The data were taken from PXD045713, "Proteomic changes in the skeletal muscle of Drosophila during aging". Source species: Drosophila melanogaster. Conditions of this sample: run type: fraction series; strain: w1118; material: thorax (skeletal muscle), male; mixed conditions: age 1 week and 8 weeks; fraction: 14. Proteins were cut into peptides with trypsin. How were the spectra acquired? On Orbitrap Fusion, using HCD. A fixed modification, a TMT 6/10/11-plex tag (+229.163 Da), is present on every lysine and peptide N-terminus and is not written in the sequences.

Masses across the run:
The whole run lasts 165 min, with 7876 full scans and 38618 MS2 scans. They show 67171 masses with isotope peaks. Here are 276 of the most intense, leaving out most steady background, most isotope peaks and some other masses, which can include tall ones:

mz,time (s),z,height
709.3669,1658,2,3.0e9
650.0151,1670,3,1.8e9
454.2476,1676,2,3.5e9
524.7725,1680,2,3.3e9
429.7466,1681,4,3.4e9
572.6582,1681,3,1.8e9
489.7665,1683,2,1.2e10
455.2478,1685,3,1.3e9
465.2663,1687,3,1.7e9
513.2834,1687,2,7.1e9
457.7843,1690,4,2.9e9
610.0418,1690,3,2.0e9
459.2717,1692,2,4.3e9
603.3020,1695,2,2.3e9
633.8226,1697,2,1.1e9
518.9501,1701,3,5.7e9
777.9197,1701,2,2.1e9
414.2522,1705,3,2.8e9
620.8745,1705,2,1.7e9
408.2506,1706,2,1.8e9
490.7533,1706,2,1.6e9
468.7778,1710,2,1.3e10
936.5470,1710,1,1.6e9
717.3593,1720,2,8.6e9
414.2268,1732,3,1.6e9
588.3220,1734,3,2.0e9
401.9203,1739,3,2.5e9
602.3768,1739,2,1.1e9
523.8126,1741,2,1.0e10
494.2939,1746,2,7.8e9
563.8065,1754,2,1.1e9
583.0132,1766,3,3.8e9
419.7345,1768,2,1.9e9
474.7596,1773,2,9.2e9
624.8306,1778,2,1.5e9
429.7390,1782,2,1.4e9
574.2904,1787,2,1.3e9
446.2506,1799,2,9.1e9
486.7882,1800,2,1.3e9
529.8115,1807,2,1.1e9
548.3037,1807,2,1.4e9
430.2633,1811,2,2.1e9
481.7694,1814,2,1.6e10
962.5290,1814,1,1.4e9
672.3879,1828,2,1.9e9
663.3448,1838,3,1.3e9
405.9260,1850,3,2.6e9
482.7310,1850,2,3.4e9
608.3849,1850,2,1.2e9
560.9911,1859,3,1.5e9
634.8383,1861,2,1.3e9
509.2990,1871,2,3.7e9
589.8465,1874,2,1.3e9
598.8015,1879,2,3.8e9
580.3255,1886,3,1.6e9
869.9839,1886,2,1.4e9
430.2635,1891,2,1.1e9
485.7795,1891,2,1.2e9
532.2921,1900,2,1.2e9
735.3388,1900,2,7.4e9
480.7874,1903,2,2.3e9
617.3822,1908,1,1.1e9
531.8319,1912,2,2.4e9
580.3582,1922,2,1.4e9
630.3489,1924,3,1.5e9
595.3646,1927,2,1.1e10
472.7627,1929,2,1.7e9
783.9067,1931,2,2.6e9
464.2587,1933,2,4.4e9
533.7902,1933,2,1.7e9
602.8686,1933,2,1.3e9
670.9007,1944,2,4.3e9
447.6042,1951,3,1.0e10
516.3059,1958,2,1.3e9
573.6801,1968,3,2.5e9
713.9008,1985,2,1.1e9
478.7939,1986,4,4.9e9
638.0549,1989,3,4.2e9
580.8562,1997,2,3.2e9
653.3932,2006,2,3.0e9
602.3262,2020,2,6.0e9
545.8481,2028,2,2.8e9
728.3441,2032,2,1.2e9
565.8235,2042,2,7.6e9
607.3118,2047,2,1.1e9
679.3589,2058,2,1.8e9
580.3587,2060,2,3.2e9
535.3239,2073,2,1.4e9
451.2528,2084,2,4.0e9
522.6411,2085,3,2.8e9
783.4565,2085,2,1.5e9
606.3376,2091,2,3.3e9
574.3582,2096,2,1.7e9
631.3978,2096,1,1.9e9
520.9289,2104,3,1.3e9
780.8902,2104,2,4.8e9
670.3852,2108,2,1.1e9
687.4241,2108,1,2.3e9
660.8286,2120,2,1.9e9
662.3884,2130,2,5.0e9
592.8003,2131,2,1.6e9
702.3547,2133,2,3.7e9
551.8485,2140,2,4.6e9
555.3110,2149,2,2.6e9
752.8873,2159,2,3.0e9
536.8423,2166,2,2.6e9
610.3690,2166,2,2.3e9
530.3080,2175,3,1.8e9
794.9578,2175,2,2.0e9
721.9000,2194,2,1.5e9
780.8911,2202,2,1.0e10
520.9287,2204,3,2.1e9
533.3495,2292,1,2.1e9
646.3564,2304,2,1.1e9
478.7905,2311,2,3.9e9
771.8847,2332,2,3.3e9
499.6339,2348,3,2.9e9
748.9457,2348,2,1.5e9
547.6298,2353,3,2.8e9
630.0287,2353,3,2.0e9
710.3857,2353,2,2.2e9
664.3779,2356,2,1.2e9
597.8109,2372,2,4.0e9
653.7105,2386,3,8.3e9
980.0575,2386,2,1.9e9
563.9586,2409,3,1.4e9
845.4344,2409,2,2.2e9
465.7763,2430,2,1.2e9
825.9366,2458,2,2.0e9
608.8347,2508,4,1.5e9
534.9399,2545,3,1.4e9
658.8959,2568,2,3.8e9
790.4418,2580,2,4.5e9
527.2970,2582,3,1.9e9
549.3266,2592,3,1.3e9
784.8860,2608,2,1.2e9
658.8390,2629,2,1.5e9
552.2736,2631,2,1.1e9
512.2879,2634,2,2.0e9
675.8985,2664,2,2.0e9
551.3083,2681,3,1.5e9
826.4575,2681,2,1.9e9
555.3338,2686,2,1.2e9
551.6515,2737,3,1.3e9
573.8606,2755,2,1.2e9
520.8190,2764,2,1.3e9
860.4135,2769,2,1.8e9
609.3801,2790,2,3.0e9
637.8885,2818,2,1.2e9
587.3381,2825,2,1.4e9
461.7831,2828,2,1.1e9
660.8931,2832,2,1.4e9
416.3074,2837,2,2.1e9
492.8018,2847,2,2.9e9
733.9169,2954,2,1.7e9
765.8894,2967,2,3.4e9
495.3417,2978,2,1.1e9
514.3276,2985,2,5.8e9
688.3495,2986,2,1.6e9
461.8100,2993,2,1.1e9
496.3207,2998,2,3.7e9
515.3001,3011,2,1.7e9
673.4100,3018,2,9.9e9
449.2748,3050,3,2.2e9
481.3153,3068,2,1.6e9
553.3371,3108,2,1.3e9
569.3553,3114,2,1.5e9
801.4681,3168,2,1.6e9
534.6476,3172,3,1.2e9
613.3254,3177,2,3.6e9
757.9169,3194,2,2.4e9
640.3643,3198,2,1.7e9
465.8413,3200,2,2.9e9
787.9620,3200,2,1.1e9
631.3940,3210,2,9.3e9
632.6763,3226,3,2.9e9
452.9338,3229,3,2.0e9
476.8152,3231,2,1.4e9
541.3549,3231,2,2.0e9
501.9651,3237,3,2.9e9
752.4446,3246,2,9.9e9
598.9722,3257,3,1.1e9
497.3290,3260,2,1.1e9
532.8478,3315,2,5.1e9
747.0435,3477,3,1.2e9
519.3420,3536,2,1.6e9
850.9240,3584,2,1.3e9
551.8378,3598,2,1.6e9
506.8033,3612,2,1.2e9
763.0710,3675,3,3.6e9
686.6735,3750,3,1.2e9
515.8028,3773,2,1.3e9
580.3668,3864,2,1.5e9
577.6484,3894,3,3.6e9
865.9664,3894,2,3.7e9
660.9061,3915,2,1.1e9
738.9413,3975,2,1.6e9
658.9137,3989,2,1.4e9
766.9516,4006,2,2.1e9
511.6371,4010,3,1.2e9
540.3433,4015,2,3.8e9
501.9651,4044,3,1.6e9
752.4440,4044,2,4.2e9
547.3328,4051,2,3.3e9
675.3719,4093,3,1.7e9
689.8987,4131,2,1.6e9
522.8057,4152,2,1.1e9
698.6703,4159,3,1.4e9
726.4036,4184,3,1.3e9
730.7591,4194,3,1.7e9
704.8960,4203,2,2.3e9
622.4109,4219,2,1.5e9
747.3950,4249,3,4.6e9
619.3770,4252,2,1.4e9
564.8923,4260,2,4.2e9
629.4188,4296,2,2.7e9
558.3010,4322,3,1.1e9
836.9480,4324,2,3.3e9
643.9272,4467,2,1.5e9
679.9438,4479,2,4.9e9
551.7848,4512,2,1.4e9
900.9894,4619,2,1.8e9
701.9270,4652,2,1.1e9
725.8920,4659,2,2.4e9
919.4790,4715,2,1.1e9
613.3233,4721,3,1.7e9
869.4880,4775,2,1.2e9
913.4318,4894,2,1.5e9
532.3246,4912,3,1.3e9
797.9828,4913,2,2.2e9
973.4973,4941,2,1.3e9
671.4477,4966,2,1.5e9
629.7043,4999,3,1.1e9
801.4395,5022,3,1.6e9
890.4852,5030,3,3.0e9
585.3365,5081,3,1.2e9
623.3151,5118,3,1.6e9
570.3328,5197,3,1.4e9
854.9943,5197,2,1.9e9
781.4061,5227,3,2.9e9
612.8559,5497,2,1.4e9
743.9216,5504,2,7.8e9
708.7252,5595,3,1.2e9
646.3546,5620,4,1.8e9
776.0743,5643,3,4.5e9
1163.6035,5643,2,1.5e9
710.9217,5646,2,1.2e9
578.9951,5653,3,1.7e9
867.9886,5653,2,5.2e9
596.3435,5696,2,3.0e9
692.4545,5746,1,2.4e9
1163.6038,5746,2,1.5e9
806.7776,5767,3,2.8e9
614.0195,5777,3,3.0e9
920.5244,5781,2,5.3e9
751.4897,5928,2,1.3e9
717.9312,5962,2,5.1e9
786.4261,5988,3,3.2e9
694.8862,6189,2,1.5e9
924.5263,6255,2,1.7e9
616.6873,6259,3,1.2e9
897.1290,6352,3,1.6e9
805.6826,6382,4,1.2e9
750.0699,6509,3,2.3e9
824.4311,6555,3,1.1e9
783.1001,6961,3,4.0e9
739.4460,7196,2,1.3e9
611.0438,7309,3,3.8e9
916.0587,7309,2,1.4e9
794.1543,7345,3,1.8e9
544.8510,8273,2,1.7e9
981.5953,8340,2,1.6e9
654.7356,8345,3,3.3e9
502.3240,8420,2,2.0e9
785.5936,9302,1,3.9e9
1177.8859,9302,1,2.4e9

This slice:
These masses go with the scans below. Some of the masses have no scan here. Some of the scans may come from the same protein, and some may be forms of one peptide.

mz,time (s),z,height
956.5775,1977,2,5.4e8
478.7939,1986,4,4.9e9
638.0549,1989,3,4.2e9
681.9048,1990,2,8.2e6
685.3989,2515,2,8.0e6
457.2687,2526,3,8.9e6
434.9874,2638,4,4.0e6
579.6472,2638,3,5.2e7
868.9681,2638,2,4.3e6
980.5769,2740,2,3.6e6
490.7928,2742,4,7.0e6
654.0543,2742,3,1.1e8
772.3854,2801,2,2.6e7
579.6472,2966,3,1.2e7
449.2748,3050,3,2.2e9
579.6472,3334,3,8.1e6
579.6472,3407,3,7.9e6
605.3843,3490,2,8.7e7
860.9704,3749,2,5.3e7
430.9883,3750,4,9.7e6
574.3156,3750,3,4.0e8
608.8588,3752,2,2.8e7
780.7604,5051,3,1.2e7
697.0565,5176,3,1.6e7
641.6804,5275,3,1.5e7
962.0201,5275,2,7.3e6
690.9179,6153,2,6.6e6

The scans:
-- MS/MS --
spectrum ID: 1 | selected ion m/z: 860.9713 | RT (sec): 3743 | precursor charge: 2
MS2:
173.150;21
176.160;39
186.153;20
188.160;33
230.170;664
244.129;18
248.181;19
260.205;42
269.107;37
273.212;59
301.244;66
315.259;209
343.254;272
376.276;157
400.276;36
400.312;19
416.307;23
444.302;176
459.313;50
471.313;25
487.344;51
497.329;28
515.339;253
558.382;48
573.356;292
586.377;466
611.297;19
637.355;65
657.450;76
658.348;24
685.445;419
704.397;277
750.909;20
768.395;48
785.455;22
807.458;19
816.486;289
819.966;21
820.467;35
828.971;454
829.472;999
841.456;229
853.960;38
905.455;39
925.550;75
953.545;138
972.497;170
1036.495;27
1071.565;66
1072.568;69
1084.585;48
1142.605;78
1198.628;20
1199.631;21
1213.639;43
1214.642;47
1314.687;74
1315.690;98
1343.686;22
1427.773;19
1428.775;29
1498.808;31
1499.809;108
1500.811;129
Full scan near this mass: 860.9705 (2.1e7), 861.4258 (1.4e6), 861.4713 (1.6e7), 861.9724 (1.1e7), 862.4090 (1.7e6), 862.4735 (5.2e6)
Peptide matches:
  ITAAVMHMGGM[Oxidation]K (0.99)
Peak assignments: 376.28 = y1 +K, 637.36 = y4 +GGM[Oxidation], 768.40 = y5 +M, 905.46 = y6 +H, 1036.50 = y7 +M, 343.25 = b1 +I, 444.30 = b2 +T, 515.34 = b3 +A, 586.38 = b4 +A, 685.45 = b5 +V, 816.49 = b6 +M, 953.55 = b7 +H, 1084.59 = b8 +M, 1198.63 = b10 +GG, 459.31 = y2-CH4SO, 573.36 = y4-CH4SO, 704.40 = y5-CH4SO, 841.46 = y6-CH4SO, 972.50 = y7-CH4SO, 1071.57 = y8-CH4SO, 1142.61 = y9-CH4SO, 1213.64 = y10-CH4SO, 1314.69 = y11-CH4SO, 497.33 = b3-H2O, 315.26 = a1, 416.31 = a2, 487.34 = a3, 558.38 = a4, 657.45 = a5, 925.55 = a7, 828.97 = prec-CH4SO²⁺, 244.13 = internal-TAA, 230.17 = intact tag, 1072.57 = y8-CH4SO isotope, 1199.63 = b10 isotope, 1214.64 = y10-CH4SO isotope, 1315.69 = y11-CH4SO isotope

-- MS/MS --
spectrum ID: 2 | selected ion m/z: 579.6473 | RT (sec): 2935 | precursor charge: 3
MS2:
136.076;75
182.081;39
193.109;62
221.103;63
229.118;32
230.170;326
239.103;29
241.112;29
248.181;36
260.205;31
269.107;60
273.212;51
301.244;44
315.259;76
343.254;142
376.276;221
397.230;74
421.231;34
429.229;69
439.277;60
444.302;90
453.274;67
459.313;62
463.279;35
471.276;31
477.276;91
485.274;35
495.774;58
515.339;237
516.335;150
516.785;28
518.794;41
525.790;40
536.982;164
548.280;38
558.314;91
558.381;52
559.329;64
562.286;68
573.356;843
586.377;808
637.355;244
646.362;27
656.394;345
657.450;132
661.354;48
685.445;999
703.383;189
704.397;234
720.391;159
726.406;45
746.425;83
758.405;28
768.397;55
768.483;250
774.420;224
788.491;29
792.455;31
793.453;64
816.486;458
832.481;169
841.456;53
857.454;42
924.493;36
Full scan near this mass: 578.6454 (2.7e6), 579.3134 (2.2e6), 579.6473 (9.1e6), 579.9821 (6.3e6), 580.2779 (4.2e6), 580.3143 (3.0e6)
Relative to scan 1, the neutral mass is about 15.99 Da heavier. Recurring here: that scan's b1, b2, b3, b4, b5, y1, y4 and y5. Shifted by that mass: scan 1's b6 to 832.48.
Peptide matches:
  ITAAVM[Oxidation]HMGGM[Oxidation]K (0.85)
  ITAAVMHM[Oxidation]GGM[Oxidation]K (0.10)
The doubt is over which residue is modified.
Peak assignments under the best match: 376.28 = y1 +K, 637.36 = y4 +GGM[Oxidation], 768.40 = y5 +M, 343.25 = b1 +I, 444.30 = b2 +T, 515.34 = b3 +A, 586.38 = b4 +A, 685.45 = b5 +V, 832.48 = b6 +M[Oxidation], 485.27 = b7²⁺ +H, 459.31 = y2-CH4SO, 516.34 = y3-CH4SO, 573.36 = y4-CH4SO, 704.40 = y5-CH4SO, 841.46 = y6-CH4SO, 768.48 = b6-CH4SO, 315.26 = a1, 558.38 = a4, 657.45 = a5, 558.31 = prec-CH4SO³⁺, 230.17 = intact tag

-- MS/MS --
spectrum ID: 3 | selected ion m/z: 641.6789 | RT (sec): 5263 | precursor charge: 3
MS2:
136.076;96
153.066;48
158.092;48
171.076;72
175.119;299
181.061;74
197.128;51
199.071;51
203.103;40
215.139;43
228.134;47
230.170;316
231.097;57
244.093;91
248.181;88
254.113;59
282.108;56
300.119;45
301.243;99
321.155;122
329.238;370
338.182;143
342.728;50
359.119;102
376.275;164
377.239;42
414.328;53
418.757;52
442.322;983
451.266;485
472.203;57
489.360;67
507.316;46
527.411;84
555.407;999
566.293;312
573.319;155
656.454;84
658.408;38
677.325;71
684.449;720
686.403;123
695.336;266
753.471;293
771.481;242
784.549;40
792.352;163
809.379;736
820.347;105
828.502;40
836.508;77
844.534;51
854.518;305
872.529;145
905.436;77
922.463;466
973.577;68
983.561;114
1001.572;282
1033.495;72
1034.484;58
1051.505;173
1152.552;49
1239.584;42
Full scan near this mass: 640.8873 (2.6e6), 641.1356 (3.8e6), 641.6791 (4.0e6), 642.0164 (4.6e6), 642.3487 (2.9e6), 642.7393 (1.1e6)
Peptide matches:
  VLIESTELNEDLYR (0.99)
Peak assignments: 175.12 = y1 +R, 338.18 = y2 +Y, 451.27 = y3 +L, 566.29 = y4 +D, 695.34 = y5 +E, 809.38 = y6 +N, 922.46 = y7 +L, 1051.51 = y8 +E, 1152.55 = y9 +T, 1239.58 = y10 +S, 329.24 = b1 +V, 442.32 = b2 +L, 555.41 = b3 +I, 684.45 = b4 +E, 771.48 = b5 +S, 872.53 = b6 +T, 1001.57 = b7 +E, 158.09 = y1-NH3, 321.16 = y2-NH3, 677.33 = y5-H2O, 792.35 = y6-NH3, 905.44 = y7-NH3, 1033.50 = y8-H2O, 1034.48 = y8-NH3, 753.47 = b5-H2O, 854.52 = b6-H2O, 983.56 = b7-H2O, 301.24 = a1, 414.33 = a2, 527.41 = a3, 656.45 = a4, 844.53 = a6, 973.58 = a7, 203.10 = internal-TE-CO, 228.13 = internal-LN, 231.10 = internal-TE, 244.09 = internal-NE, 359.12 = internal-NED, 472.20 = internal-LNED, 136.08 = imm(Y), 230.17 = intact tag

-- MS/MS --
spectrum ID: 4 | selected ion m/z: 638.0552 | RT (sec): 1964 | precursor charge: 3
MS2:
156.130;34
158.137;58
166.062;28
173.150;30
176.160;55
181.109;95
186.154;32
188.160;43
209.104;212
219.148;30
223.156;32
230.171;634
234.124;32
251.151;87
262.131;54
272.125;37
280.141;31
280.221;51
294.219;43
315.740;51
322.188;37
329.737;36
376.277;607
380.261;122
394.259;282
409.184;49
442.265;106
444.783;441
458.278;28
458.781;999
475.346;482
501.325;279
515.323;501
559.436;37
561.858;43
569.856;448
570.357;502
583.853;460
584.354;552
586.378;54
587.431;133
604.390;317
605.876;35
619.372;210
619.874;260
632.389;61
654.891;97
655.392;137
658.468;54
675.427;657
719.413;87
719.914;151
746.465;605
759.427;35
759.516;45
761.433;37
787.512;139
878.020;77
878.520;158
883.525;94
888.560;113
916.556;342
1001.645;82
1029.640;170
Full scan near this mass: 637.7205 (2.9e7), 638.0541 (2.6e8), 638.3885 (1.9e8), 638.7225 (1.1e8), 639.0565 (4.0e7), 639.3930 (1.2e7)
Peptide matches:
  KAEELHAAEVK (0.99)
Peak assignments: 376.28 = y1 +K, 475.35 = y2 +V, 604.39 = y3 +E, 675.43 = y4 +A, 746.47 = y5 +A, 883.53 = y6 +H, 442.27 = y6²⁺, 587.43 = b1 +K, 294.22 = b1²⁺, 658.47 = b2 +A, 329.74 = b2²⁺, 787.51 = b3 +E, 394.26 = b3²⁺, 916.56 = b4 +E, 458.78 = b4²⁺, 1029.64 = b5 +L, 515.32 = b5²⁺, 583.85 = b6²⁺ +H, 619.37 = b7²⁺ +A, 654.89 = b8²⁺ +A, 719.41 = b9²⁺ +E, 586.38 = y3-H2O, 559.44 = a1, 759.52 = a3, 888.56 = a4, 1001.65 = a5, 181.11 = internal-HA-CO, 209.10 = internal-HA, 223.16 = internal-LH-CO, 251.15 = internal-LH, 272.13 = internal-AAE, 280.14 = internal-HAA, 322.19 = internal-LHA, 409.18 = internal-HAAE, 230.17 = intact tag, 584.35 = b6²⁺ isotope, 619.87 = b7²⁺ isotope, 655.39 = b8²⁺ isotope, 719.91 = b9²⁺ isotope

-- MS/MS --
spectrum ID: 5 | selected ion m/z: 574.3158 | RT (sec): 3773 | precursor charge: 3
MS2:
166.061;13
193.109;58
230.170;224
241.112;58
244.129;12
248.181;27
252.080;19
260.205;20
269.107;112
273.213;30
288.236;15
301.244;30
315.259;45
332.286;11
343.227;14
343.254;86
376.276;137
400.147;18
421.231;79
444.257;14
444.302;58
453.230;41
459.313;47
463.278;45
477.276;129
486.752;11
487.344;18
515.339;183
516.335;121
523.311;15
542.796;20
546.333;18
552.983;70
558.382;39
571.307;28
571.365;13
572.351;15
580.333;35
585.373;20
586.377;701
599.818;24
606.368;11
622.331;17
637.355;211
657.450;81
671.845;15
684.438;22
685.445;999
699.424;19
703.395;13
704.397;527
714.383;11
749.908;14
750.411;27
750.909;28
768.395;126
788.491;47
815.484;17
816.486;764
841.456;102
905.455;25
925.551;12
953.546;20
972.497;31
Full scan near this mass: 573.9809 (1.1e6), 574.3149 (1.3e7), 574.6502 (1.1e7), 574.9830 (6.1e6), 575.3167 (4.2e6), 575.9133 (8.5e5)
The same neutral mass as scan 1, in a different charge state. Shared peaks include scan 1's b4, b5, b6, b7, y1, y4, y5 and y6.
Peptide matches:
  ITAAVMHMGGM[Oxidation]K (0.99)
Peak assignments: 376.28 = y1 +K, 523.31 = y2 +M[Oxidation], 580.33 = y3 +G, 637.36 = y4 +G, 768.40 = y5 +M, 905.46 = y6 +H, 453.23 = y6²⁺, 343.25 = b1 +I, 444.30 = b2 +T, 515.34 = b3 +A, 586.38 = b4 +A, 685.45 = b5 +V, 816.49 = b6 +M, 953.55 = b7 +H, 477.28 = b7²⁺, 542.80 = b8²⁺ +M, 571.31 = b9²⁺ +G, 599.82 = b10²⁺ +G, 459.31 = y2-CH4SO, 516.34 = y3-CH4SO, 704.40 = y5-CH4SO, 841.46 = y6-CH4SO, 421.23 = y6-CH4SO²⁺, 972.50 = y7-CH4SO, 315.26 = a1, 487.34 = a3, 558.38 = a4, 657.45 = a5, 788.49 = a6, 925.55 = a7, 552.98 = prec-CH4SO³⁺, 241.11 = internal-MH-CO, 244.13 = internal-TAA, 269.11 = internal-MH, 400.15 = internal-MHM, 230.17 = intact tag

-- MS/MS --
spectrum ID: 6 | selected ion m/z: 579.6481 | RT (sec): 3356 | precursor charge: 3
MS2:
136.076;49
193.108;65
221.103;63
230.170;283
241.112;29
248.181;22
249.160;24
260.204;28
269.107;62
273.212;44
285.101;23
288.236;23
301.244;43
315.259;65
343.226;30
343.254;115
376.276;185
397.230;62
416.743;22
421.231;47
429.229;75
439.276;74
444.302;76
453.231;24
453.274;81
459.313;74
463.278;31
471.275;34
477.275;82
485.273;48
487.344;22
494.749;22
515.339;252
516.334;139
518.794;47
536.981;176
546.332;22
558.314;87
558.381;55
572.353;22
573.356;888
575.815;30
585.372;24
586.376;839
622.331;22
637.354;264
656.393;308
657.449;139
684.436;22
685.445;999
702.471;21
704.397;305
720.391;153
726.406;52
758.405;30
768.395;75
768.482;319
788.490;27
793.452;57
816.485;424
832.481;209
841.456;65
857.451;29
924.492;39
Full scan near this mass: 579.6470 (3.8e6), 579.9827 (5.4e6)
Same precursor as scan 2, but 7 min later. Recurring here: that scan's b3, b4, b5, b6, b7²⁺, y1, y4 and y5.
Peptide matches:
  ITAAVM[Oxidation]HMGGM[Oxidation]K (0.98)
Peak assignments: 376.28 = y1 +K, 637.35 = y4 +GGM[Oxidation], 768.40 = y5 +M, 453.23 = y6²⁺ +H, 343.25 = b1 +I, 444.30 = b2 +T, 515.34 = b3 +A, 586.38 = b4 +A, 685.45 = b5 +V, 832.48 = b6 +M[Oxidation], 485.27 = b7²⁺ +H, 459.31 = y2-CH4SO, 516.33 = y3-CH4SO, 573.36 = y4-CH4SO, 704.40 = y5-CH4SO, 841.46 = y6-CH4SO, 421.23 = y6-CH4SO²⁺, 768.48 = b6-CH4SO, 315.26 = a1, 487.34 = a3, 558.38 = a4, 657.45 = a5, 558.31 = prec-CH4SO³⁺, 230.17 = intact tag

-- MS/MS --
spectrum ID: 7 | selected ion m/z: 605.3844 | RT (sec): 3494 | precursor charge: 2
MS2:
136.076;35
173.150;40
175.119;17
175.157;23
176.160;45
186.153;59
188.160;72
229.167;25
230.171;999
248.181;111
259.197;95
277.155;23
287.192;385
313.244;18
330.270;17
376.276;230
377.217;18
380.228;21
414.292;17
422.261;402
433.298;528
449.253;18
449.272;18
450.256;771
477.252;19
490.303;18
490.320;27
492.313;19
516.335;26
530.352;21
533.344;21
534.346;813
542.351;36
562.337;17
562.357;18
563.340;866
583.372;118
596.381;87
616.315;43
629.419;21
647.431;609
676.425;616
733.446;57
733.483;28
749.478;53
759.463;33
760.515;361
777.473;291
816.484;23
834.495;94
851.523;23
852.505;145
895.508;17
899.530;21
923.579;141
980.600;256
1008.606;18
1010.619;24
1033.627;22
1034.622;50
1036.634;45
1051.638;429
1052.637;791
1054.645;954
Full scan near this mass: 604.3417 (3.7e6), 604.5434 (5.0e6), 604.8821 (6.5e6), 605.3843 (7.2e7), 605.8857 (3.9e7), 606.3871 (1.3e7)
Peptide matches:
  GYLLTGK (0.99)
Peak assignments: 376.28 = y1 +K, 433.30 = y2 +G, 534.35 = y3 +T, 647.43 = y4 +L, 760.52 = y5 +L, 923.58 = y6 +Y, 287.19 = b1 +G, 450.26 = b2 +Y, 563.34 = b3 +L, 676.43 = b4 +L, 777.47 = b5 +T, 834.50 = b6 +G, 516.34 = y3-H2O, 629.42 = y4-H2O, 759.46 = b5-H2O, 816.48 = b6-H2O, 259.20 = a1, 422.26 = a2, 749.48 = a5, 596.38 = prec-H2O²⁺, 277.16 = internal-YL, 136.08 = imm(Y), 230.17 = intact tag

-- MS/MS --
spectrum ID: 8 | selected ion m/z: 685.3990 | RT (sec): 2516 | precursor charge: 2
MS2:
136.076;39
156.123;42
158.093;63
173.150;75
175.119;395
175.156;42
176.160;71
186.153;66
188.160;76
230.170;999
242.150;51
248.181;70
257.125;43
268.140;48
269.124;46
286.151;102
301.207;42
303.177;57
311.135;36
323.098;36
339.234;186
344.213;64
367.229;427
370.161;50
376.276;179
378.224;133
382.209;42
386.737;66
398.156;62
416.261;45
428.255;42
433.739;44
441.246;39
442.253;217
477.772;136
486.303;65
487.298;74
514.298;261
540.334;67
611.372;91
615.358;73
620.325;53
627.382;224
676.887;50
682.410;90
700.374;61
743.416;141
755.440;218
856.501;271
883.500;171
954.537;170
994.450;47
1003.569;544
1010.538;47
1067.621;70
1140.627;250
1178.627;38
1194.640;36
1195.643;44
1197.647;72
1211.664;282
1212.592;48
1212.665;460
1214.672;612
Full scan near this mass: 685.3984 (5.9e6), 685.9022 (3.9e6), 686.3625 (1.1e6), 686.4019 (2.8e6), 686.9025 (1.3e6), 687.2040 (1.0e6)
Peptide matches:
  HFLQQALQR (0.99)
Peak assignments: 175.12 = y1 +R, 303.18 = y2 +Q, 416.26 = y3 +L, 487.30 = y4 +A, 615.36 = y5 +Q, 743.42 = y6 +Q, 856.50 = y7 +L, 1003.57 = y8 +F, 367.23 = b1 +H, 514.30 = b2 +F, 627.38 = b3 +L, 755.44 = b4 +Q, 378.22 = b4²⁺, 883.50 = b5 +Q, 442.25 = b5²⁺, 954.54 = b6 +A, 477.77 = b6²⁺, 1067.62 = b7 +L, 158.09 = y1-NH3, 286.15 = y2-NH3, 433.74 = b5-NH3²⁺, 339.23 = a1, 486.30 = a2, 676.89 = prec-NH3²⁺, 242.15 = internal-LQ, 257.13 = internal-QQ, 441.25 = internal-LQQA, 230.17 = intact tag

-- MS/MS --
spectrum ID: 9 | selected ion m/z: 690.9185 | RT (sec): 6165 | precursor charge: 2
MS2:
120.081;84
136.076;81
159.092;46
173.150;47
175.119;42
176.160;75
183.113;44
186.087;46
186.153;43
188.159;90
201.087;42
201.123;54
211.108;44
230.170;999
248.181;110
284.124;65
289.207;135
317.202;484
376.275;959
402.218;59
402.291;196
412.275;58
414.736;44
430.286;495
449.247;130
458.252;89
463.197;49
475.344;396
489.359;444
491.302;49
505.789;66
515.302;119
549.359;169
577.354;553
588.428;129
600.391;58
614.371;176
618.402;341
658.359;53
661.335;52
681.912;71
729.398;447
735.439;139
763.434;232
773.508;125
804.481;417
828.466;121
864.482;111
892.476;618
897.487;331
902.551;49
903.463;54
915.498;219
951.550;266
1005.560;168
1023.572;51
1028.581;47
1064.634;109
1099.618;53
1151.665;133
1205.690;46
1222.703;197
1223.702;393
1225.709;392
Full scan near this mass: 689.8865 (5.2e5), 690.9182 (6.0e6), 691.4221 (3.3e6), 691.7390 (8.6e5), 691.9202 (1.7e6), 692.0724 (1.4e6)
Peptide matches:
  SLFWEIK (0.99)
Peak assignments: 376.28 = y1 +K, 489.36 = y2 +I, 618.40 = y3 +E, 804.48 = y4 +W, 951.55 = y5 +F, 1064.63 = y6 +L, 317.20 = b1 +S, 430.29 = b2 +L, 577.35 = b3 +F, 763.43 = b4 +W, 892.48 = b5 +E, 1005.56 = b6 +I, 600.39 = y3-H2O, 412.28 = b2-H2O, 289.21 = a1, 402.29 = a2, 549.36 = a3, 735.44 = a4, 864.48 = a5, 681.91 = prec-H2O²⁺, 463.20 = internal-FWE, 120.08 = imm(F), 159.09 = imm(W), 230.17 = intact tag
Likely interfering peptide: GDLVDVSLAAEGQIVK [z=3] - 402.22 = b2, 475.34 = y2, 515.30 = b3, 588.43 = y3, 614.37 = b4, 729.40 = b5, 773.51 = y5, 828.47 = b6, 902.55 = y6, 915.50 = b7, 1028.58 = b8, 1099.62 = b9

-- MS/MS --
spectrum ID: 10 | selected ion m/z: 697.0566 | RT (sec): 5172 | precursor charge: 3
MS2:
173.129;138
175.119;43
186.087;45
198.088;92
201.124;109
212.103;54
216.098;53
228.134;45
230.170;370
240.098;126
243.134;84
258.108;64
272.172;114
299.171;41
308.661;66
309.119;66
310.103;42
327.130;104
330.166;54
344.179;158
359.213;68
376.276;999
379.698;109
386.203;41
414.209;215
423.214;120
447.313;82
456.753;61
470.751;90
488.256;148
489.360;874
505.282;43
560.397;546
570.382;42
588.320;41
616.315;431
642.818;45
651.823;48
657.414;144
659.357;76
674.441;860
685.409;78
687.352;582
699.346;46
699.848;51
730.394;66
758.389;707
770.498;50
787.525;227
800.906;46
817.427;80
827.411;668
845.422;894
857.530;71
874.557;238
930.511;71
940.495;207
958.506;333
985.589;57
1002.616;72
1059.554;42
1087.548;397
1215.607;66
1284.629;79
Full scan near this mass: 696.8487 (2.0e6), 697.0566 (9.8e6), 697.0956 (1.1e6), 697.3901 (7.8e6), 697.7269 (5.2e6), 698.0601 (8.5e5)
Peptide matches:
  EEQAASLEQSLNALK (0.99)
Peak assignments: 376.28 = y1 +K, 489.36 = y2 +L, 560.40 = y3 +A, 674.44 = y4 +N, 787.53 = y5 +L, 874.56 = y6 +S, 1002.62 = y7 +Q, 359.21 = b1 +E, 488.26 = b2 +E, 616.32 = b3 +Q, 687.35 = b4 +A, 758.39 = b5 +A, 845.42 = b6 +S, 958.51 = b7 +L, 1087.55 = b8 +E, 1215.61 = b9 +Q, 657.41 = y4-NH3, 770.50 = y5-NH3, 857.53 = y6-NH3, 985.59 = y7-NH3, 827.41 = b6-H2O, 940.50 = b7-H2O, 1284.63 = b10-H2O, 588.32 = a3, 659.36 = a4, 730.39 = a5, 817.43 = a6, 930.51 = a7, 1059.55 = a8, 173.13 = internal-SL-CO, 186.09 = internal-NA, 198.09 = internal-QS-H2O, 201.12 = internal-SL, 216.10 = internal-QS, 228.13 = internal-LN, 240.10 = internal-EQ-H2O, 243.13 = internal-LE, 258.11 = internal-EQ, 299.17 = internal-LNA, 330.17 = internal-SLE, 386.20 = internal-SLNA, 230.17 = intact tag

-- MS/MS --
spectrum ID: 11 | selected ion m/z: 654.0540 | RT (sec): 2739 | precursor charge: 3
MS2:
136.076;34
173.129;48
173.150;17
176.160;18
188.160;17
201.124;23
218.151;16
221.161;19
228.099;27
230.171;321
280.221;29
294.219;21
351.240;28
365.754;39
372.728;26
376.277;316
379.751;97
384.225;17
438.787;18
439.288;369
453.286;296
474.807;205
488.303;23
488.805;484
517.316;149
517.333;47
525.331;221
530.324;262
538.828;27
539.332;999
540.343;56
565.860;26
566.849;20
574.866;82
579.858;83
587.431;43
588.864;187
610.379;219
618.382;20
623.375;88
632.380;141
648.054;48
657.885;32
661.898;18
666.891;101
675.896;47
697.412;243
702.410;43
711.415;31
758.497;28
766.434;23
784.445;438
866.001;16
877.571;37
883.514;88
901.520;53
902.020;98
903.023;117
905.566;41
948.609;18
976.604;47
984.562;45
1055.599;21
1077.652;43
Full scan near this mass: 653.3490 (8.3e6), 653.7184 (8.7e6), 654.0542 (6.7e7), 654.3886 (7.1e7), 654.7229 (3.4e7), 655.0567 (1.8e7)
Peptide matches:
  KGGGFATVSSAYK (0.99)
Peak assignments: 376.28 = y1 +K, 610.38 = y3 +AY, 697.41 = y4 +S, 784.45 = y5 +S, 883.51 = y6 +V, 984.56 = y7 +T, 1055.60 = y8 +A, 587.43 = b1 +K, 294.22 = b1²⁺, 351.24 = b3²⁺ +GG, 758.50 = b4 +G, 379.75 = b4²⁺, 905.57 = b5 +F, 453.29 = b5²⁺, 976.60 = b6 +A, 488.81 = b6²⁺, 1077.65 = b7 +T, 588.86 = b8²⁺ +V, 632.38 = b9²⁺ +S, 675.90 = b10²⁺ +S, 711.42 = b11²⁺ +A, 766.43 = y5-H2O, 530.32 = b7-H2O²⁺, 579.86 = b8-H2O²⁺, 623.38 = b9-H2O²⁺, 666.89 = b10-H2O²⁺, 702.41 = b11-H2O²⁺, 877.57 = a5, 948.61 = a6, 648.05 = prec-H2O³⁺, 173.13 = internal-TV-CO, 201.12 = internal-TV, 136.08 = imm(Y), 230.17 = intact tag

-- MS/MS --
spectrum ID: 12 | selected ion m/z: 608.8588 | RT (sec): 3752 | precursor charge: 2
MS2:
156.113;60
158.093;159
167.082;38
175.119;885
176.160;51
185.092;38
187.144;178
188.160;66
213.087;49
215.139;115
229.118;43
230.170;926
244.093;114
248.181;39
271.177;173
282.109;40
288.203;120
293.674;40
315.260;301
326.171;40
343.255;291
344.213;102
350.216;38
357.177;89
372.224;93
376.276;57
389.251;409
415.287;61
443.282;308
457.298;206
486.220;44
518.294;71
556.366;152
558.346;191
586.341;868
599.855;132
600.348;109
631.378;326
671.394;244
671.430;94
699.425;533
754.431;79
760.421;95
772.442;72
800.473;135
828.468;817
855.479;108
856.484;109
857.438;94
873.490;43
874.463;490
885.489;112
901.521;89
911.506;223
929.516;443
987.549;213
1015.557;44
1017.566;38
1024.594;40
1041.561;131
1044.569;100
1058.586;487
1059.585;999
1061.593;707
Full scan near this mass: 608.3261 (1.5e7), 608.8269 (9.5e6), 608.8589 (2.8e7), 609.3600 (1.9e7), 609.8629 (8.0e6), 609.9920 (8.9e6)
Peptide matches:
  INELETLR (0.99)
Peak assignments: 175.12 = y1 +R, 288.20 = y2 +L, 389.25 = y3 +T, 518.29 = y4 +E, 631.38 = y5 +L, 760.42 = y6 +E, 874.46 = y7 +N, 343.26 = b1 +I, 457.30 = b2 +N, 586.34 = b3 +E, 699.43 = b4 +L, 828.47 = b5 +E, 929.52 = b6 +T, 158.09 = y1-NH3, 271.18 = y2-NH3, 372.22 = y3-NH3, 857.44 = y7-NH3, 911.51 = b6-H2O, 1024.59 = b7-H2O, 315.26 = a1, 558.35 = a3, 671.43 = a4, 800.47 = a5, 901.52 = a6, 599.86 = prec-H2O²⁺, 600.35 = prec-NH3²⁺, 187.14 = internal-TL-CO, 215.14 = internal-TL, 244.09 = internal-NE, 357.18 = internal-NEL, 486.22 = internal-NELE, 230.17 = intact tag

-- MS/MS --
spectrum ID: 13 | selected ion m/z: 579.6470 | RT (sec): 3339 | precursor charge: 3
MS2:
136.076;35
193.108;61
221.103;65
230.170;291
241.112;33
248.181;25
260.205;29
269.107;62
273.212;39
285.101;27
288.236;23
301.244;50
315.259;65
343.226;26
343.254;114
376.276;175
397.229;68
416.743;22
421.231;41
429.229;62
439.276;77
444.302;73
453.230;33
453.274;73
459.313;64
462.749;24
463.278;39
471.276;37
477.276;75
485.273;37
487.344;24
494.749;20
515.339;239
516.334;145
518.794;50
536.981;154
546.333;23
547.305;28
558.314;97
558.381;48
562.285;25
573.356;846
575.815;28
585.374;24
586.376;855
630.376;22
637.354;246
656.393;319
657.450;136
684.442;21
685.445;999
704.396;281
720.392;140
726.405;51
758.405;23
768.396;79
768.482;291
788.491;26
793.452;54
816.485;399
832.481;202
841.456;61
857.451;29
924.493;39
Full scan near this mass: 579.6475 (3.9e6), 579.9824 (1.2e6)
Same precursor as scan 2, but 7 min later. The peaks in common include that scan's b3, b4, b5, b6, b7²⁺, y1, y4 and y5.
Peptide matches:
  ITAAVM[Oxidation]HMGGM[Oxidation]K (0.95)
Peak assignments: 376.28 = y1 +K, 637.35 = y4 +GGM[Oxidation], 768.40 = y5 +M, 453.23 = y6²⁺ +H, 343.25 = b1 +I, 444.30 = b2 +T, 515.34 = b3 +A, 586.38 = b4 +A, 685.45 = b5 +V, 832.48 = b6 +M[Oxidation], 485.27 = b7²⁺ +H, 459.31 = y2-CH4SO, 516.33 = y3-CH4SO, 573.36 = y4-CH4SO, 704.40 = y5-CH4SO, 841.46 = y6-CH4SO, 421.23 = y6-CH4SO²⁺, 768.48 = b6-CH4SO, 315.26 = a1, 487.34 = a3, 558.38 = a4, 657.45 = a5, 558.31 = prec-CH4SO³⁺, 230.17 = intact tag

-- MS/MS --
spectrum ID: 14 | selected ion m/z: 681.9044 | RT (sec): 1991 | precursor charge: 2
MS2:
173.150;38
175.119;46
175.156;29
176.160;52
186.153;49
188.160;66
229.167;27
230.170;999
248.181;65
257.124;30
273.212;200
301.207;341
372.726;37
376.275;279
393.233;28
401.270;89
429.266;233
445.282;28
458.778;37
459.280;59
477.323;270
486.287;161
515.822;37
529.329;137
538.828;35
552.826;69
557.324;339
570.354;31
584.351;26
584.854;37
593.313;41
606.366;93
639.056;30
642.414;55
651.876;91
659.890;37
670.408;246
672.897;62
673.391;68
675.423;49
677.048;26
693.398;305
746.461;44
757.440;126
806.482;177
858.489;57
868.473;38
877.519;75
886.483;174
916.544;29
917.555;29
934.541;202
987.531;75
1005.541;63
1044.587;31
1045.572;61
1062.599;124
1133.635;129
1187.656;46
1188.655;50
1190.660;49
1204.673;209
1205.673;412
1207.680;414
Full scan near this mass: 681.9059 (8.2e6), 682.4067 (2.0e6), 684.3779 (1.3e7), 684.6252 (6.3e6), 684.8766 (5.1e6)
Peptide matches:
  AQGALSETK (0.99)
Peak assignments: 376.28 = y1 +K, 477.32 = y2 +T, 606.37 = y3 +E, 693.40 = y4 +S, 806.48 = y5 +L, 877.52 = y6 +A, 934.54 = y7 +G, 1062.60 = y8 +Q, 301.21 = b1 +A, 429.27 = b2 +Q, 486.29 = b3 +G, 557.32 = b4 +A, 670.41 = b5 +L, 757.44 = b6 +S, 886.48 = b7 +E, 987.53 = b8 +T, 1044.59 = y8-H2O, 1045.57 = y8-NH3, 868.47 = b7-H2O, 273.21 = a1, 401.27 = a2, 529.33 = a4, 642.41 = a5, 858.49 = a7, 672.90 = prec-H2O²⁺, 673.39 = prec-NH3²⁺, 257.12 = internal-QGA, 230.17 = intact tag

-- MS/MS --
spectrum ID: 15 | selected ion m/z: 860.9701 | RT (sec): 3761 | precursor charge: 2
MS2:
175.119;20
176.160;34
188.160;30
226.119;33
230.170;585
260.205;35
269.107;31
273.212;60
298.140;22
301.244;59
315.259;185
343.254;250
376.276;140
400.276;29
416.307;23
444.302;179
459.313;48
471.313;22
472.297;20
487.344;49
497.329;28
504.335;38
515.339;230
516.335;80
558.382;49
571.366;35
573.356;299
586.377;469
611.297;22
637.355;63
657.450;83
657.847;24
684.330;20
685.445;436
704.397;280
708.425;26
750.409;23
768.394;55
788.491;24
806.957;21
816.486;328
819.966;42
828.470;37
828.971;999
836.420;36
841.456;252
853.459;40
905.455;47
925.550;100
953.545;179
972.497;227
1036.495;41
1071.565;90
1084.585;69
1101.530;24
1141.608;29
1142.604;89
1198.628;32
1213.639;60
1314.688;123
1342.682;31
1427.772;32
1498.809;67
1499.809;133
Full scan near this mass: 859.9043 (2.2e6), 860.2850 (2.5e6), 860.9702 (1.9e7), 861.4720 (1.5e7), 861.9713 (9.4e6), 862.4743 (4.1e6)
The same neutral mass as scan 5, in a different charge state and at about the same time. Recurring here: that scan's b4, b5, b6, b7, y1, y4, y5 and y6.
Peptide matches:
  ITAAVMHMGGM[Oxidation]K (0.99)
Peak assignments: 376.28 = y1 +K, 637.36 = y4 +GGM[Oxidation], 768.39 = y5 +M, 905.46 = y6 +H, 1036.50 = y7 +M, 343.25 = b1 +I, 444.30 = b2 +T, 515.34 = b3 +A, 586.38 = b4 +A, 685.45 = b5 +V, 816.49 = b6 +M, 953.55 = b7 +H, 1084.59 = b8 +M, 1141.61 = b9 +G, 1198.63 = b10 +G, 459.31 = y2-CH4SO, 516.34 = y3-CH4SO, 573.36 = y4-CH4SO, 704.40 = y5-CH4SO, 841.46 = y6-CH4SO, 972.50 = y7-CH4SO, 1071.57 = y8-CH4SO, 1142.60 = y9-CH4SO, 1213.64 = y10-CH4SO, 1314.69 = y11-CH4SO, 497.33 = b3-H2O, 315.26 = a1, 416.31 = a2, 487.34 = a3, 558.38 = a4, 657.45 = a5, 788.49 = a6, 925.55 = a7, 828.97 = prec-CH4SO²⁺, 230.17 = intact tag

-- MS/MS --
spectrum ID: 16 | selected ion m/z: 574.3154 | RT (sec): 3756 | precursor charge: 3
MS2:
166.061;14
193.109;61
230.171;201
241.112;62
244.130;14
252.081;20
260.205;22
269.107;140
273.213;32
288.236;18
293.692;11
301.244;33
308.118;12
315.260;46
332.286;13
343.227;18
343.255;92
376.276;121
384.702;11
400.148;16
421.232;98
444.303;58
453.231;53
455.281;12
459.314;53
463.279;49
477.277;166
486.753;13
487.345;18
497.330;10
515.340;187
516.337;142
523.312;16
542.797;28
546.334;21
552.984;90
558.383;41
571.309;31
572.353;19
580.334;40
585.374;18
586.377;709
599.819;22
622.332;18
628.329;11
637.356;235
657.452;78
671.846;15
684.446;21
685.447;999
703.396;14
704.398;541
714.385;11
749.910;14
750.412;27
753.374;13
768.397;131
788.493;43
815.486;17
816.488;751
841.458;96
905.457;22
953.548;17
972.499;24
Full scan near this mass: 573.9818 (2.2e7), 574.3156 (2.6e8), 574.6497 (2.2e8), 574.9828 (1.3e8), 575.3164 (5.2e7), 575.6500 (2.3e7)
Same precursor as scan 5 and at about the same time. Recurring here: scan 5's b10²⁺, y1, y2, y3, y4, y5, y6 and y6²⁺.
Peptide matches:
  ITAAVMHMGGM[Oxidation]K (0.99)
Peak assignments: 376.28 = y1 +K, 523.31 = y2 +M[Oxidation], 580.33 = y3 +G, 637.36 = y4 +G, 768.40 = y5 +M, 384.70 = y5²⁺, 905.46 = y6 +H, 453.23 = y6²⁺, 343.26 = b1 +I, 444.30 = b2 +T, 515.34 = b3 +A, 586.38 = b4 +A, 685.45 = b5 +V, 816.49 = b6 +M, 953.55 = b7 +H, 477.28 = b7²⁺, 542.80 = b8²⁺ +M, 571.31 = b9²⁺ +G, 599.82 = b10²⁺ +G, 459.31 = y2-CH4SO, 516.34 = y3-CH4SO, 704.40 = y5-CH4SO, 841.46 = y6-CH4SO, 421.23 = y6-CH4SO²⁺, 972.50 = y7-CH4SO, 497.33 = b3-H2O, 315.26 = a1, 487.35 = a3, 558.38 = a4, 657.45 = a5, 788.49 = a6, 552.98 = prec-CH4SO³⁺, 241.11 = internal-MH-CO, 244.13 = internal-TAA, 269.11 = internal-MH, 400.15 = internal-MHM, 230.17 = intact tag

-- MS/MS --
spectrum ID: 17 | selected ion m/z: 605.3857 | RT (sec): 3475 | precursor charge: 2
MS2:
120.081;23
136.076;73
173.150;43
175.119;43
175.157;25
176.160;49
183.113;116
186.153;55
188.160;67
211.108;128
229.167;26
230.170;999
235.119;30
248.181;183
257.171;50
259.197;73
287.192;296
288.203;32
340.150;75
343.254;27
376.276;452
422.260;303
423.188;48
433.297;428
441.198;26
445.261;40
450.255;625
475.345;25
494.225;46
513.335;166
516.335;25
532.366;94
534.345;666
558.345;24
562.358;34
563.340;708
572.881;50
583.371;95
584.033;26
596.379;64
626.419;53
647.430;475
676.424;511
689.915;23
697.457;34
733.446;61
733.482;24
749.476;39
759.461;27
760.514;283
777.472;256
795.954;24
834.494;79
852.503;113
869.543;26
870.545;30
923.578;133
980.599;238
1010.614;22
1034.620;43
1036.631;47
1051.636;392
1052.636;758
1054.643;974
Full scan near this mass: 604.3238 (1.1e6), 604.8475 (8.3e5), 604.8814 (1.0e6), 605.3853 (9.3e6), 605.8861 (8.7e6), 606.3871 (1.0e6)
The same precursor as scan 7 and at about the same time. Shared peaks include scan 7's b5, b6, y1, y2, y3, y4, y5 and y6.
Peptide matches:
  GYLLTGK (0.99)
Peak assignments: 376.28 = y1 +K, 433.30 = y2 +G, 534.35 = y3 +T, 647.43 = y4 +L, 760.51 = y5 +L, 923.58 = y6 +Y, 287.19 = b1 +G, 450.26 = b2 +Y, 563.34 = b3 +L, 676.42 = b4 +L, 777.47 = b5 +T, 834.49 = b6 +G, 516.34 = y3-H2O, 759.46 = b5-H2O, 259.20 = a1, 422.26 = a2, 749.48 = a5, 596.38 = prec-H2O²⁺, 136.08 = imm(Y), 230.17 = intact tag

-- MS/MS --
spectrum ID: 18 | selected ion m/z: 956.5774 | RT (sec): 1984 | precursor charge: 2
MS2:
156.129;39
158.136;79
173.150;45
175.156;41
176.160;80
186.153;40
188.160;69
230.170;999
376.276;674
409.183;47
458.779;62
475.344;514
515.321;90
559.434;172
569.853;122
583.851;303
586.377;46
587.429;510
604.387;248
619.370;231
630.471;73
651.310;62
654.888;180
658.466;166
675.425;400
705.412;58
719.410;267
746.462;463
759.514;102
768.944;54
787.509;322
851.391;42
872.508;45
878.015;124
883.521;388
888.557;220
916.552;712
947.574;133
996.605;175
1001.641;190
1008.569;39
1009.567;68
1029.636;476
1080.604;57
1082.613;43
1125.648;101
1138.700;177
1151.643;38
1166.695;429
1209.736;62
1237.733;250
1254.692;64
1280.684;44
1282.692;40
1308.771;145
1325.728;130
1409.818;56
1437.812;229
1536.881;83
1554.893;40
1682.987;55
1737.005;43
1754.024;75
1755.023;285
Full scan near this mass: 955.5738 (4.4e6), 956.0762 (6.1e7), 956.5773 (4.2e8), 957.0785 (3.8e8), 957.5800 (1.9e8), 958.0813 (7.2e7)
The same neutral mass as scan 4, in a different charge state and at about the same time. Shared peaks include that scan's b8²⁺, b9²⁺, y1, y2, y3, y4, y5 and y6.
Peptide matches:
  KAEELHAAEVK (0.99)
Peak assignments: 376.28 = y1 +K, 475.34 = y2 +V, 604.39 = y3 +E, 675.43 = y4 +A, 746.46 = y5 +A, 883.52 = y6 +H, 996.61 = y7 +L, 1125.65 = y8 +E, 1254.69 = y9 +E, 1325.73 = y10 +A, 587.43 = b1 +K, 658.47 = b2 +A, 787.51 = b3 +E, 916.55 = b4 +E, 1029.64 = b5 +L, 515.32 = b5²⁺, 1166.70 = b6 +H, 583.85 = b6²⁺, 1237.73 = b7 +A, 619.37 = b7²⁺, 1308.77 = b8 +A, 654.89 = b8²⁺, 1437.81 = b9 +E, 719.41 = b9²⁺, 1536.88 = b10 +V, 768.94 = b10²⁺, 586.38 = y3-H2O, 559.43 = a1, 630.47 = a2, 759.51 = a3, 888.56 = a4, 1001.64 = a5, 1138.70 = a6, 1209.74 = a7, 1409.82 = a9, 947.57 = prec-H2O²⁺, 409.18 = internal-HAAE, 230.17 = intact tag

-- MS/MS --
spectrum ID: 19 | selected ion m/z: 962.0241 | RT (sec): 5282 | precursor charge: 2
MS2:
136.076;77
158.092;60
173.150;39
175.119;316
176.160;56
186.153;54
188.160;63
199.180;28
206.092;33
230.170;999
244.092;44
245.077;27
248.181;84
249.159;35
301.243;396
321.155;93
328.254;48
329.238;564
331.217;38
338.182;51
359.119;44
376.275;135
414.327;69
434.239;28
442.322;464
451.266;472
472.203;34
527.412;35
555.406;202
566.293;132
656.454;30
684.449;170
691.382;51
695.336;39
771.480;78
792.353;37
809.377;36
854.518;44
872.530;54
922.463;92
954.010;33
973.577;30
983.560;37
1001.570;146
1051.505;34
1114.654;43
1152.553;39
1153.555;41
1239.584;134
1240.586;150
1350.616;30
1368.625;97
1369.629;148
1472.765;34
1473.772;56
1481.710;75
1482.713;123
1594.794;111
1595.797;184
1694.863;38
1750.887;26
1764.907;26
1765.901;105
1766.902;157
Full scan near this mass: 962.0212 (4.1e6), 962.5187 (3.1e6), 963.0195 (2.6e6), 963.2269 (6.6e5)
Same neutral mass as scan 3, in a different charge state and at about the same time. Recurring here: that scan's y3, y4, y5, y6, y7, y8, y9 and y10.
Peptide matches:
  VLIESTELNEDLYR (0.90)
Peak assignments: 175.12 = y1 +R, 338.18 = y2 +Y, 451.27 = y3 +L, 566.29 = y4 +D, 695.34 = y5 +E, 809.38 = y6 +N, 922.46 = y7 +L, 1051.51 = y8 +E, 1152.55 = y9 +T, 1239.58 = y10 +S, 1368.63 = y11 +E, 1481.71 = y12 +I, 1594.79 = y13 +L, 329.24 = b1 +V, 442.32 = b2 +L, 555.41 = b3 +I, 684.45 = b4 +E, 771.48 = b5 +S, 872.53 = b6 +T, 1001.57 = b7 +E, 1114.65 = b8 +L, 1472.77 = b11 +NED, 158.09 = y1-NH3, 321.16 = y2-NH3, 434.24 = y3-NH3, 792.35 = y6-NH3, 1350.62 = y11-H2O, 854.52 = b6-H2O, 983.56 = b7-H2O, 301.24 = a1, 414.33 = a2, 527.41 = a3, 656.45 = a4, 973.58 = a7, 244.09 = internal-NE, 245.08 = internal-ED, 359.12 = internal-NED, 472.20 = internal-LNED, 136.08 = imm(Y), 230.17 = intact tag, 1153.56 = y9 isotope, 1240.59 = y10 isotope, 1369.63 = y11 isotope, 1473.77 = b11 isotope, 1482.71 = y12 isotope, 1595.80 = y13 isotope

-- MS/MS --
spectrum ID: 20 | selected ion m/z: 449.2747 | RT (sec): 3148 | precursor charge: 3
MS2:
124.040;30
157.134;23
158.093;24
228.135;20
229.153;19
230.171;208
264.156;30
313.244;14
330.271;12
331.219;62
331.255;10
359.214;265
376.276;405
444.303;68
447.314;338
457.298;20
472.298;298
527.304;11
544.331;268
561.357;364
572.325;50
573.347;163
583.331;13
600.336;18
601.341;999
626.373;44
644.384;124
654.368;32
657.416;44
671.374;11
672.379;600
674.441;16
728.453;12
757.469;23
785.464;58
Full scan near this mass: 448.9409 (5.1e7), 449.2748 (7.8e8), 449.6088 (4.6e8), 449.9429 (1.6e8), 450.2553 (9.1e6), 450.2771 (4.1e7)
Peptide matches:
  ELEALNAK (0.99)
Peak assignments: 376.28 = y1 +K, 447.31 = y2 +A, 561.36 = y3 +N, 674.44 = y4 +L, 359.21 = b1 +E, 472.30 = b2 +L, 601.34 = b3 +E, 672.38 = b4 +A, 785.46 = b5 +L, 544.33 = y3-NH3, 657.42 = y4-NH3, 728.45 = y5-NH3, 583.33 = b3-H2O, 654.37 = b4-H2O, 331.22 = a1, 444.30 = a2, 573.35 = a3, 644.38 = a4, 757.47 = a5, 228.14 = internal-LN, 230.17 = intact tag

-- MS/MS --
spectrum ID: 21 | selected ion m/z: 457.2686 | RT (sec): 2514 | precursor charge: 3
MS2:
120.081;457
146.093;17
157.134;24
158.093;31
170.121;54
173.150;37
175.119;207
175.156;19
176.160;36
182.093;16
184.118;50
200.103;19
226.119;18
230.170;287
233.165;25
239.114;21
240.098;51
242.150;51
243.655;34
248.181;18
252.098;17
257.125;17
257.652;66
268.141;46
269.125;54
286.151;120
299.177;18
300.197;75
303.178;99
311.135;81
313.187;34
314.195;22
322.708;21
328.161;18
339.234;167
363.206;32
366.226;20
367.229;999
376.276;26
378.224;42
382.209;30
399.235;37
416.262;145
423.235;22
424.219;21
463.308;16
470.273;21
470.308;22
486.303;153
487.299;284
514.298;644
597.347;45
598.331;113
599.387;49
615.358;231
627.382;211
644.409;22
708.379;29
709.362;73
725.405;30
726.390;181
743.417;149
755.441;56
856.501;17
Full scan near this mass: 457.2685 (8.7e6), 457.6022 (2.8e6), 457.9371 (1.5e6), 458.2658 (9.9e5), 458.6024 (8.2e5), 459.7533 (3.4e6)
The same neutral mass as scan 8, at another charge and at about the same time. Shared peaks include that scan's b4²⁺, y1, y2, y3, y4, y5, y6 and y7.
Peptide matches:
  HFLQQALQR (0.99)
Peak assignments: 175.12 = y1 +R, 303.18 = y2 +Q, 416.26 = y3 +L, 487.30 = y4 +A, 615.36 = y5 +Q, 743.42 = y6 +Q, 856.50 = y7 +L, 367.23 = b1 +H, 184.12 = b1²⁺, 514.30 = b2 +F, 257.65 = b2²⁺, 627.38 = b3 +L, 314.20 = b3²⁺, 755.44 = b4 +Q, 378.22 = b4²⁺, 158.09 = y1-NH3, 286.15 = y2-NH3, 399.24 = y3-NH3, 470.27 = y4-NH3, 598.33 = y5-NH3, 726.39 = y6-NH3, 339.23 = a1, 486.30 = a2, 599.39 = a3, 200.10 = internal-QA, 242.15 = internal-LQ, 257.13 = internal-QQ, 313.19 = internal-QAL, 328.16 = internal-QQA, 120.08 = imm(F), 230.17 = intact tag

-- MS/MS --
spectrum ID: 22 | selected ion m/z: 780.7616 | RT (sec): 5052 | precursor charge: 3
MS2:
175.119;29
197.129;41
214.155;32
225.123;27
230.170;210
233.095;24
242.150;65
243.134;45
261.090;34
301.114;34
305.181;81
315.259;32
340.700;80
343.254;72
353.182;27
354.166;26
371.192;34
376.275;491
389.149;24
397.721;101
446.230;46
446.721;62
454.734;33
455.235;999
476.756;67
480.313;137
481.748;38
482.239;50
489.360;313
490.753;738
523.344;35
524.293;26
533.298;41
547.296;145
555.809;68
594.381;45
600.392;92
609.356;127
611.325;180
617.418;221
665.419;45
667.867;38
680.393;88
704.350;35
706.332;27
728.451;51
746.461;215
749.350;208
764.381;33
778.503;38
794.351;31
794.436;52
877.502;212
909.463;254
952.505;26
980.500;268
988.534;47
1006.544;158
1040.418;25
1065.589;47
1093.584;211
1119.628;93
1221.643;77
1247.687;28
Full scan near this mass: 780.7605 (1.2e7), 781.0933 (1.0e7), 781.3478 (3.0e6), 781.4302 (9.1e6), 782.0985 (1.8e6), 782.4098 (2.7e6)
Peptide matches:
  LHEANDALQLEMEQLK (0.99)
Peak assignments: 376.28 = y1 +K, 489.36 = y2 +L, 617.42 = y3 +Q, 746.46 = y4 +E, 877.50 = y5 +M, 1006.54 = y6 +E, 1119.63 = y7 +L, 1247.69 = y8 +Q, 343.25 = b1 +L, 480.31 = b2 +H, 609.36 = b3 +E, 305.18 = b3²⁺, 680.39 = b4 +A, 340.70 = b4²⁺, 794.44 = b5 +N, 397.72 = b5²⁺, 909.46 = b6 +D, 455.24 = b6²⁺, 980.50 = b7 +A, 490.75 = b7²⁺, 1093.58 = b8 +L, 547.30 = b8²⁺, 1221.64 = b9 +Q, 611.33 = b9²⁺, 667.87 = b10²⁺ +L, 600.39 = y3-NH3, 728.45 = y4-H2O, 988.53 = y6-H2O, 446.23 = b6-H2O²⁺, 446.72 = b6-NH3²⁺, 481.75 = b7-H2O²⁺, 482.24 = b7-NH3²⁺, 315.26 = a1, 952.51 = a7, 1065.59 = a8, 214.16 = internal-LQ-CO, 225.12 = internal-LE-H2O, 233.10 = internal-EM-CO, 242.15 = internal-LQ, 243.13 = internal-LE, 261.09 = internal-EM, 301.11 = internal-AND, 353.18 = internal-QLE-H2O, 371.19 = internal-QLE, 389.15 = internal-MEQ, 230.17 = intact tag
Likely interfering peptide: M[Oxidation]ATSGANDEDEVVIAAFK [z=3] - 523.34 = y2, 594.38 = y3, 665.42 = y4, 764.38 = b6, 778.50 = y5

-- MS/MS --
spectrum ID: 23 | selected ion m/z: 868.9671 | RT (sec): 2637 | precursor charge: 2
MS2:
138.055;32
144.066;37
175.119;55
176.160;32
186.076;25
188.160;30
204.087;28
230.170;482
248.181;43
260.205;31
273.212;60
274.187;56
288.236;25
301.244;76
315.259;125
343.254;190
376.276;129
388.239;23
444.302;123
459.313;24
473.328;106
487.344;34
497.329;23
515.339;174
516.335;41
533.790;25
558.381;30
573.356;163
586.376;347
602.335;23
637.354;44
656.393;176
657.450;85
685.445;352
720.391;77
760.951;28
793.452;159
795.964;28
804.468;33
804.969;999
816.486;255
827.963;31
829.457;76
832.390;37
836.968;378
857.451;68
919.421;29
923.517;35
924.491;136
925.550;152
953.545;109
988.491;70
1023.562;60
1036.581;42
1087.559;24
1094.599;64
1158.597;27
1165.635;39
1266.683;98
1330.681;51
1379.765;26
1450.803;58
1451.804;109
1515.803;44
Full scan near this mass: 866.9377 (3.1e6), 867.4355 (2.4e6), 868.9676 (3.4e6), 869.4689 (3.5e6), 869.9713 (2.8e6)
The same neutral mass as scan 2, in a different charge state, but 5 min earlier. A modification may sit on another residue here, which would move the fragments between the two sites. Recurring here: scan 2's b1, b2, b3, b4, b5, y1 and y4.
Peptide matches:
  ITAAVMHM[Oxidation]GGM[Oxidation]K (0.99)
Peak assignments: 376.28 = y1 +K, 637.35 = y4 +GGM[Oxidation], 343.25 = b1 +I, 444.30 = b2 +T, 515.34 = b3 +A, 586.38 = b4 +A, 685.45 = b5 +V, 816.49 = b6 +M, 953.55 = b7 +H, 459.31 = y2-CH4SO, 516.34 = y3-CH4SO, 573.36 = y4-CH4SO, 720.39 = y5-CH4SO, 857.45 = y6-CH4SO, 988.49 = y7-CH4SO, 1087.56 = y8-CH4SO, 1158.60 = y9-CH4SO, 1330.68 = y11-CH4SO, 497.33 = b3-H2O, 1036.58 = b8-CH4SO, 315.26 = a1, 487.34 = a3, 558.38 = a4, 657.45 = a5, 925.55 = a7, 836.97 = prec-CH4SO²⁺, 230.17 = intact tag

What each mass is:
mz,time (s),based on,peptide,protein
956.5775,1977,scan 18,KAEELHAAEVK,Mhc
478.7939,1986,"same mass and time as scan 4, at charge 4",KAEELHAAEVK,Mhc
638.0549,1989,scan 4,KAEELHAAEVK,Mhc
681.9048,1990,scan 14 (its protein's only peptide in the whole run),AQGALSETK,EMSY (rests on one peptide)
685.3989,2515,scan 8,HFLQQALQR,Opa1
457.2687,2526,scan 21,HFLQQALQR,Opa1
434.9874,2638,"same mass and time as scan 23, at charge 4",ITAAVMHM[Oxidation]GGM[Oxidation]K,Mhc
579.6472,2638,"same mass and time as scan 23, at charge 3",ITAAVMHM[Oxidation]GGM[Oxidation]K,Mhc
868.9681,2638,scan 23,ITAAVMHM[Oxidation]GGM[Oxidation]K,Mhc
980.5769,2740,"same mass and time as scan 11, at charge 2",KGGGFATVSSAYK,Mhc
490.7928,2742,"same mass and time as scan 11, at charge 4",KGGGFATVSSAYK,Mhc
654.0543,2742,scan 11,KGGGFATVSSAYK,Mhc
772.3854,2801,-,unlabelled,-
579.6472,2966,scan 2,ITAAVM[Oxidation]HMGGM[Oxidation]K (site uncertain),Mhc
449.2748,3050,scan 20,ELEALNAK,Mhc
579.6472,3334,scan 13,ITAAVM[Oxidation]HMGGM[Oxidation]K,Mhc
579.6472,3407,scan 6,ITAAVM[Oxidation]HMGGM[Oxidation]K,Mhc
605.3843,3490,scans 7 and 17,GYLLTGK,Opa1
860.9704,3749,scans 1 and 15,ITAAVMHMGGM[Oxidation]K,Mhc
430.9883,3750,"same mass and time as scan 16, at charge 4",ITAAVMHMGGM[Oxidation]K,Mhc
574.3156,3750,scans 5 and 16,ITAAVMHMGGM[Oxidation]K,Mhc
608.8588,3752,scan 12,INELETLR,Golgin245
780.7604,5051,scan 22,LHEANDALQLEMEQLK,Golgin245
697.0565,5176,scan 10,EEQAASLEQSLNALK,Golgin245
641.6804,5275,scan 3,VLIESTELNEDLYR,Mhc
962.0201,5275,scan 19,VLIESTELNEDLYR,Mhc
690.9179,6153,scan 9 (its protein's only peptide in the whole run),SLFWEIK,amon (rests on one peptide)

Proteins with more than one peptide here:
- Scans 1, 2, 3, 4, 5, 6, 11, 13, 15, 16, 18, 19, 20 and 23: 5 peptides of Myosin heavy chain, muscle (Mhc, P05661). These scans cover residues 351-362, 641-653, 743-756, 857-867 and 871-878 of its 1962 residues.
- Scans 7, 8, 17 and 21: 2 peptides of Dynamin-like GTPase OPA1, mitochondrial (Opa1, A1Z9N0). These scans cover residues 856-864 and 937-943 of its 972 residues.
- Scans 10, 12 and 22: 3 peptides of Golgin-245 (Golgin245, Q9W1R3). These scans cover residues 615-629, 1074-1089 and 1332-1339 of its 1489 residues.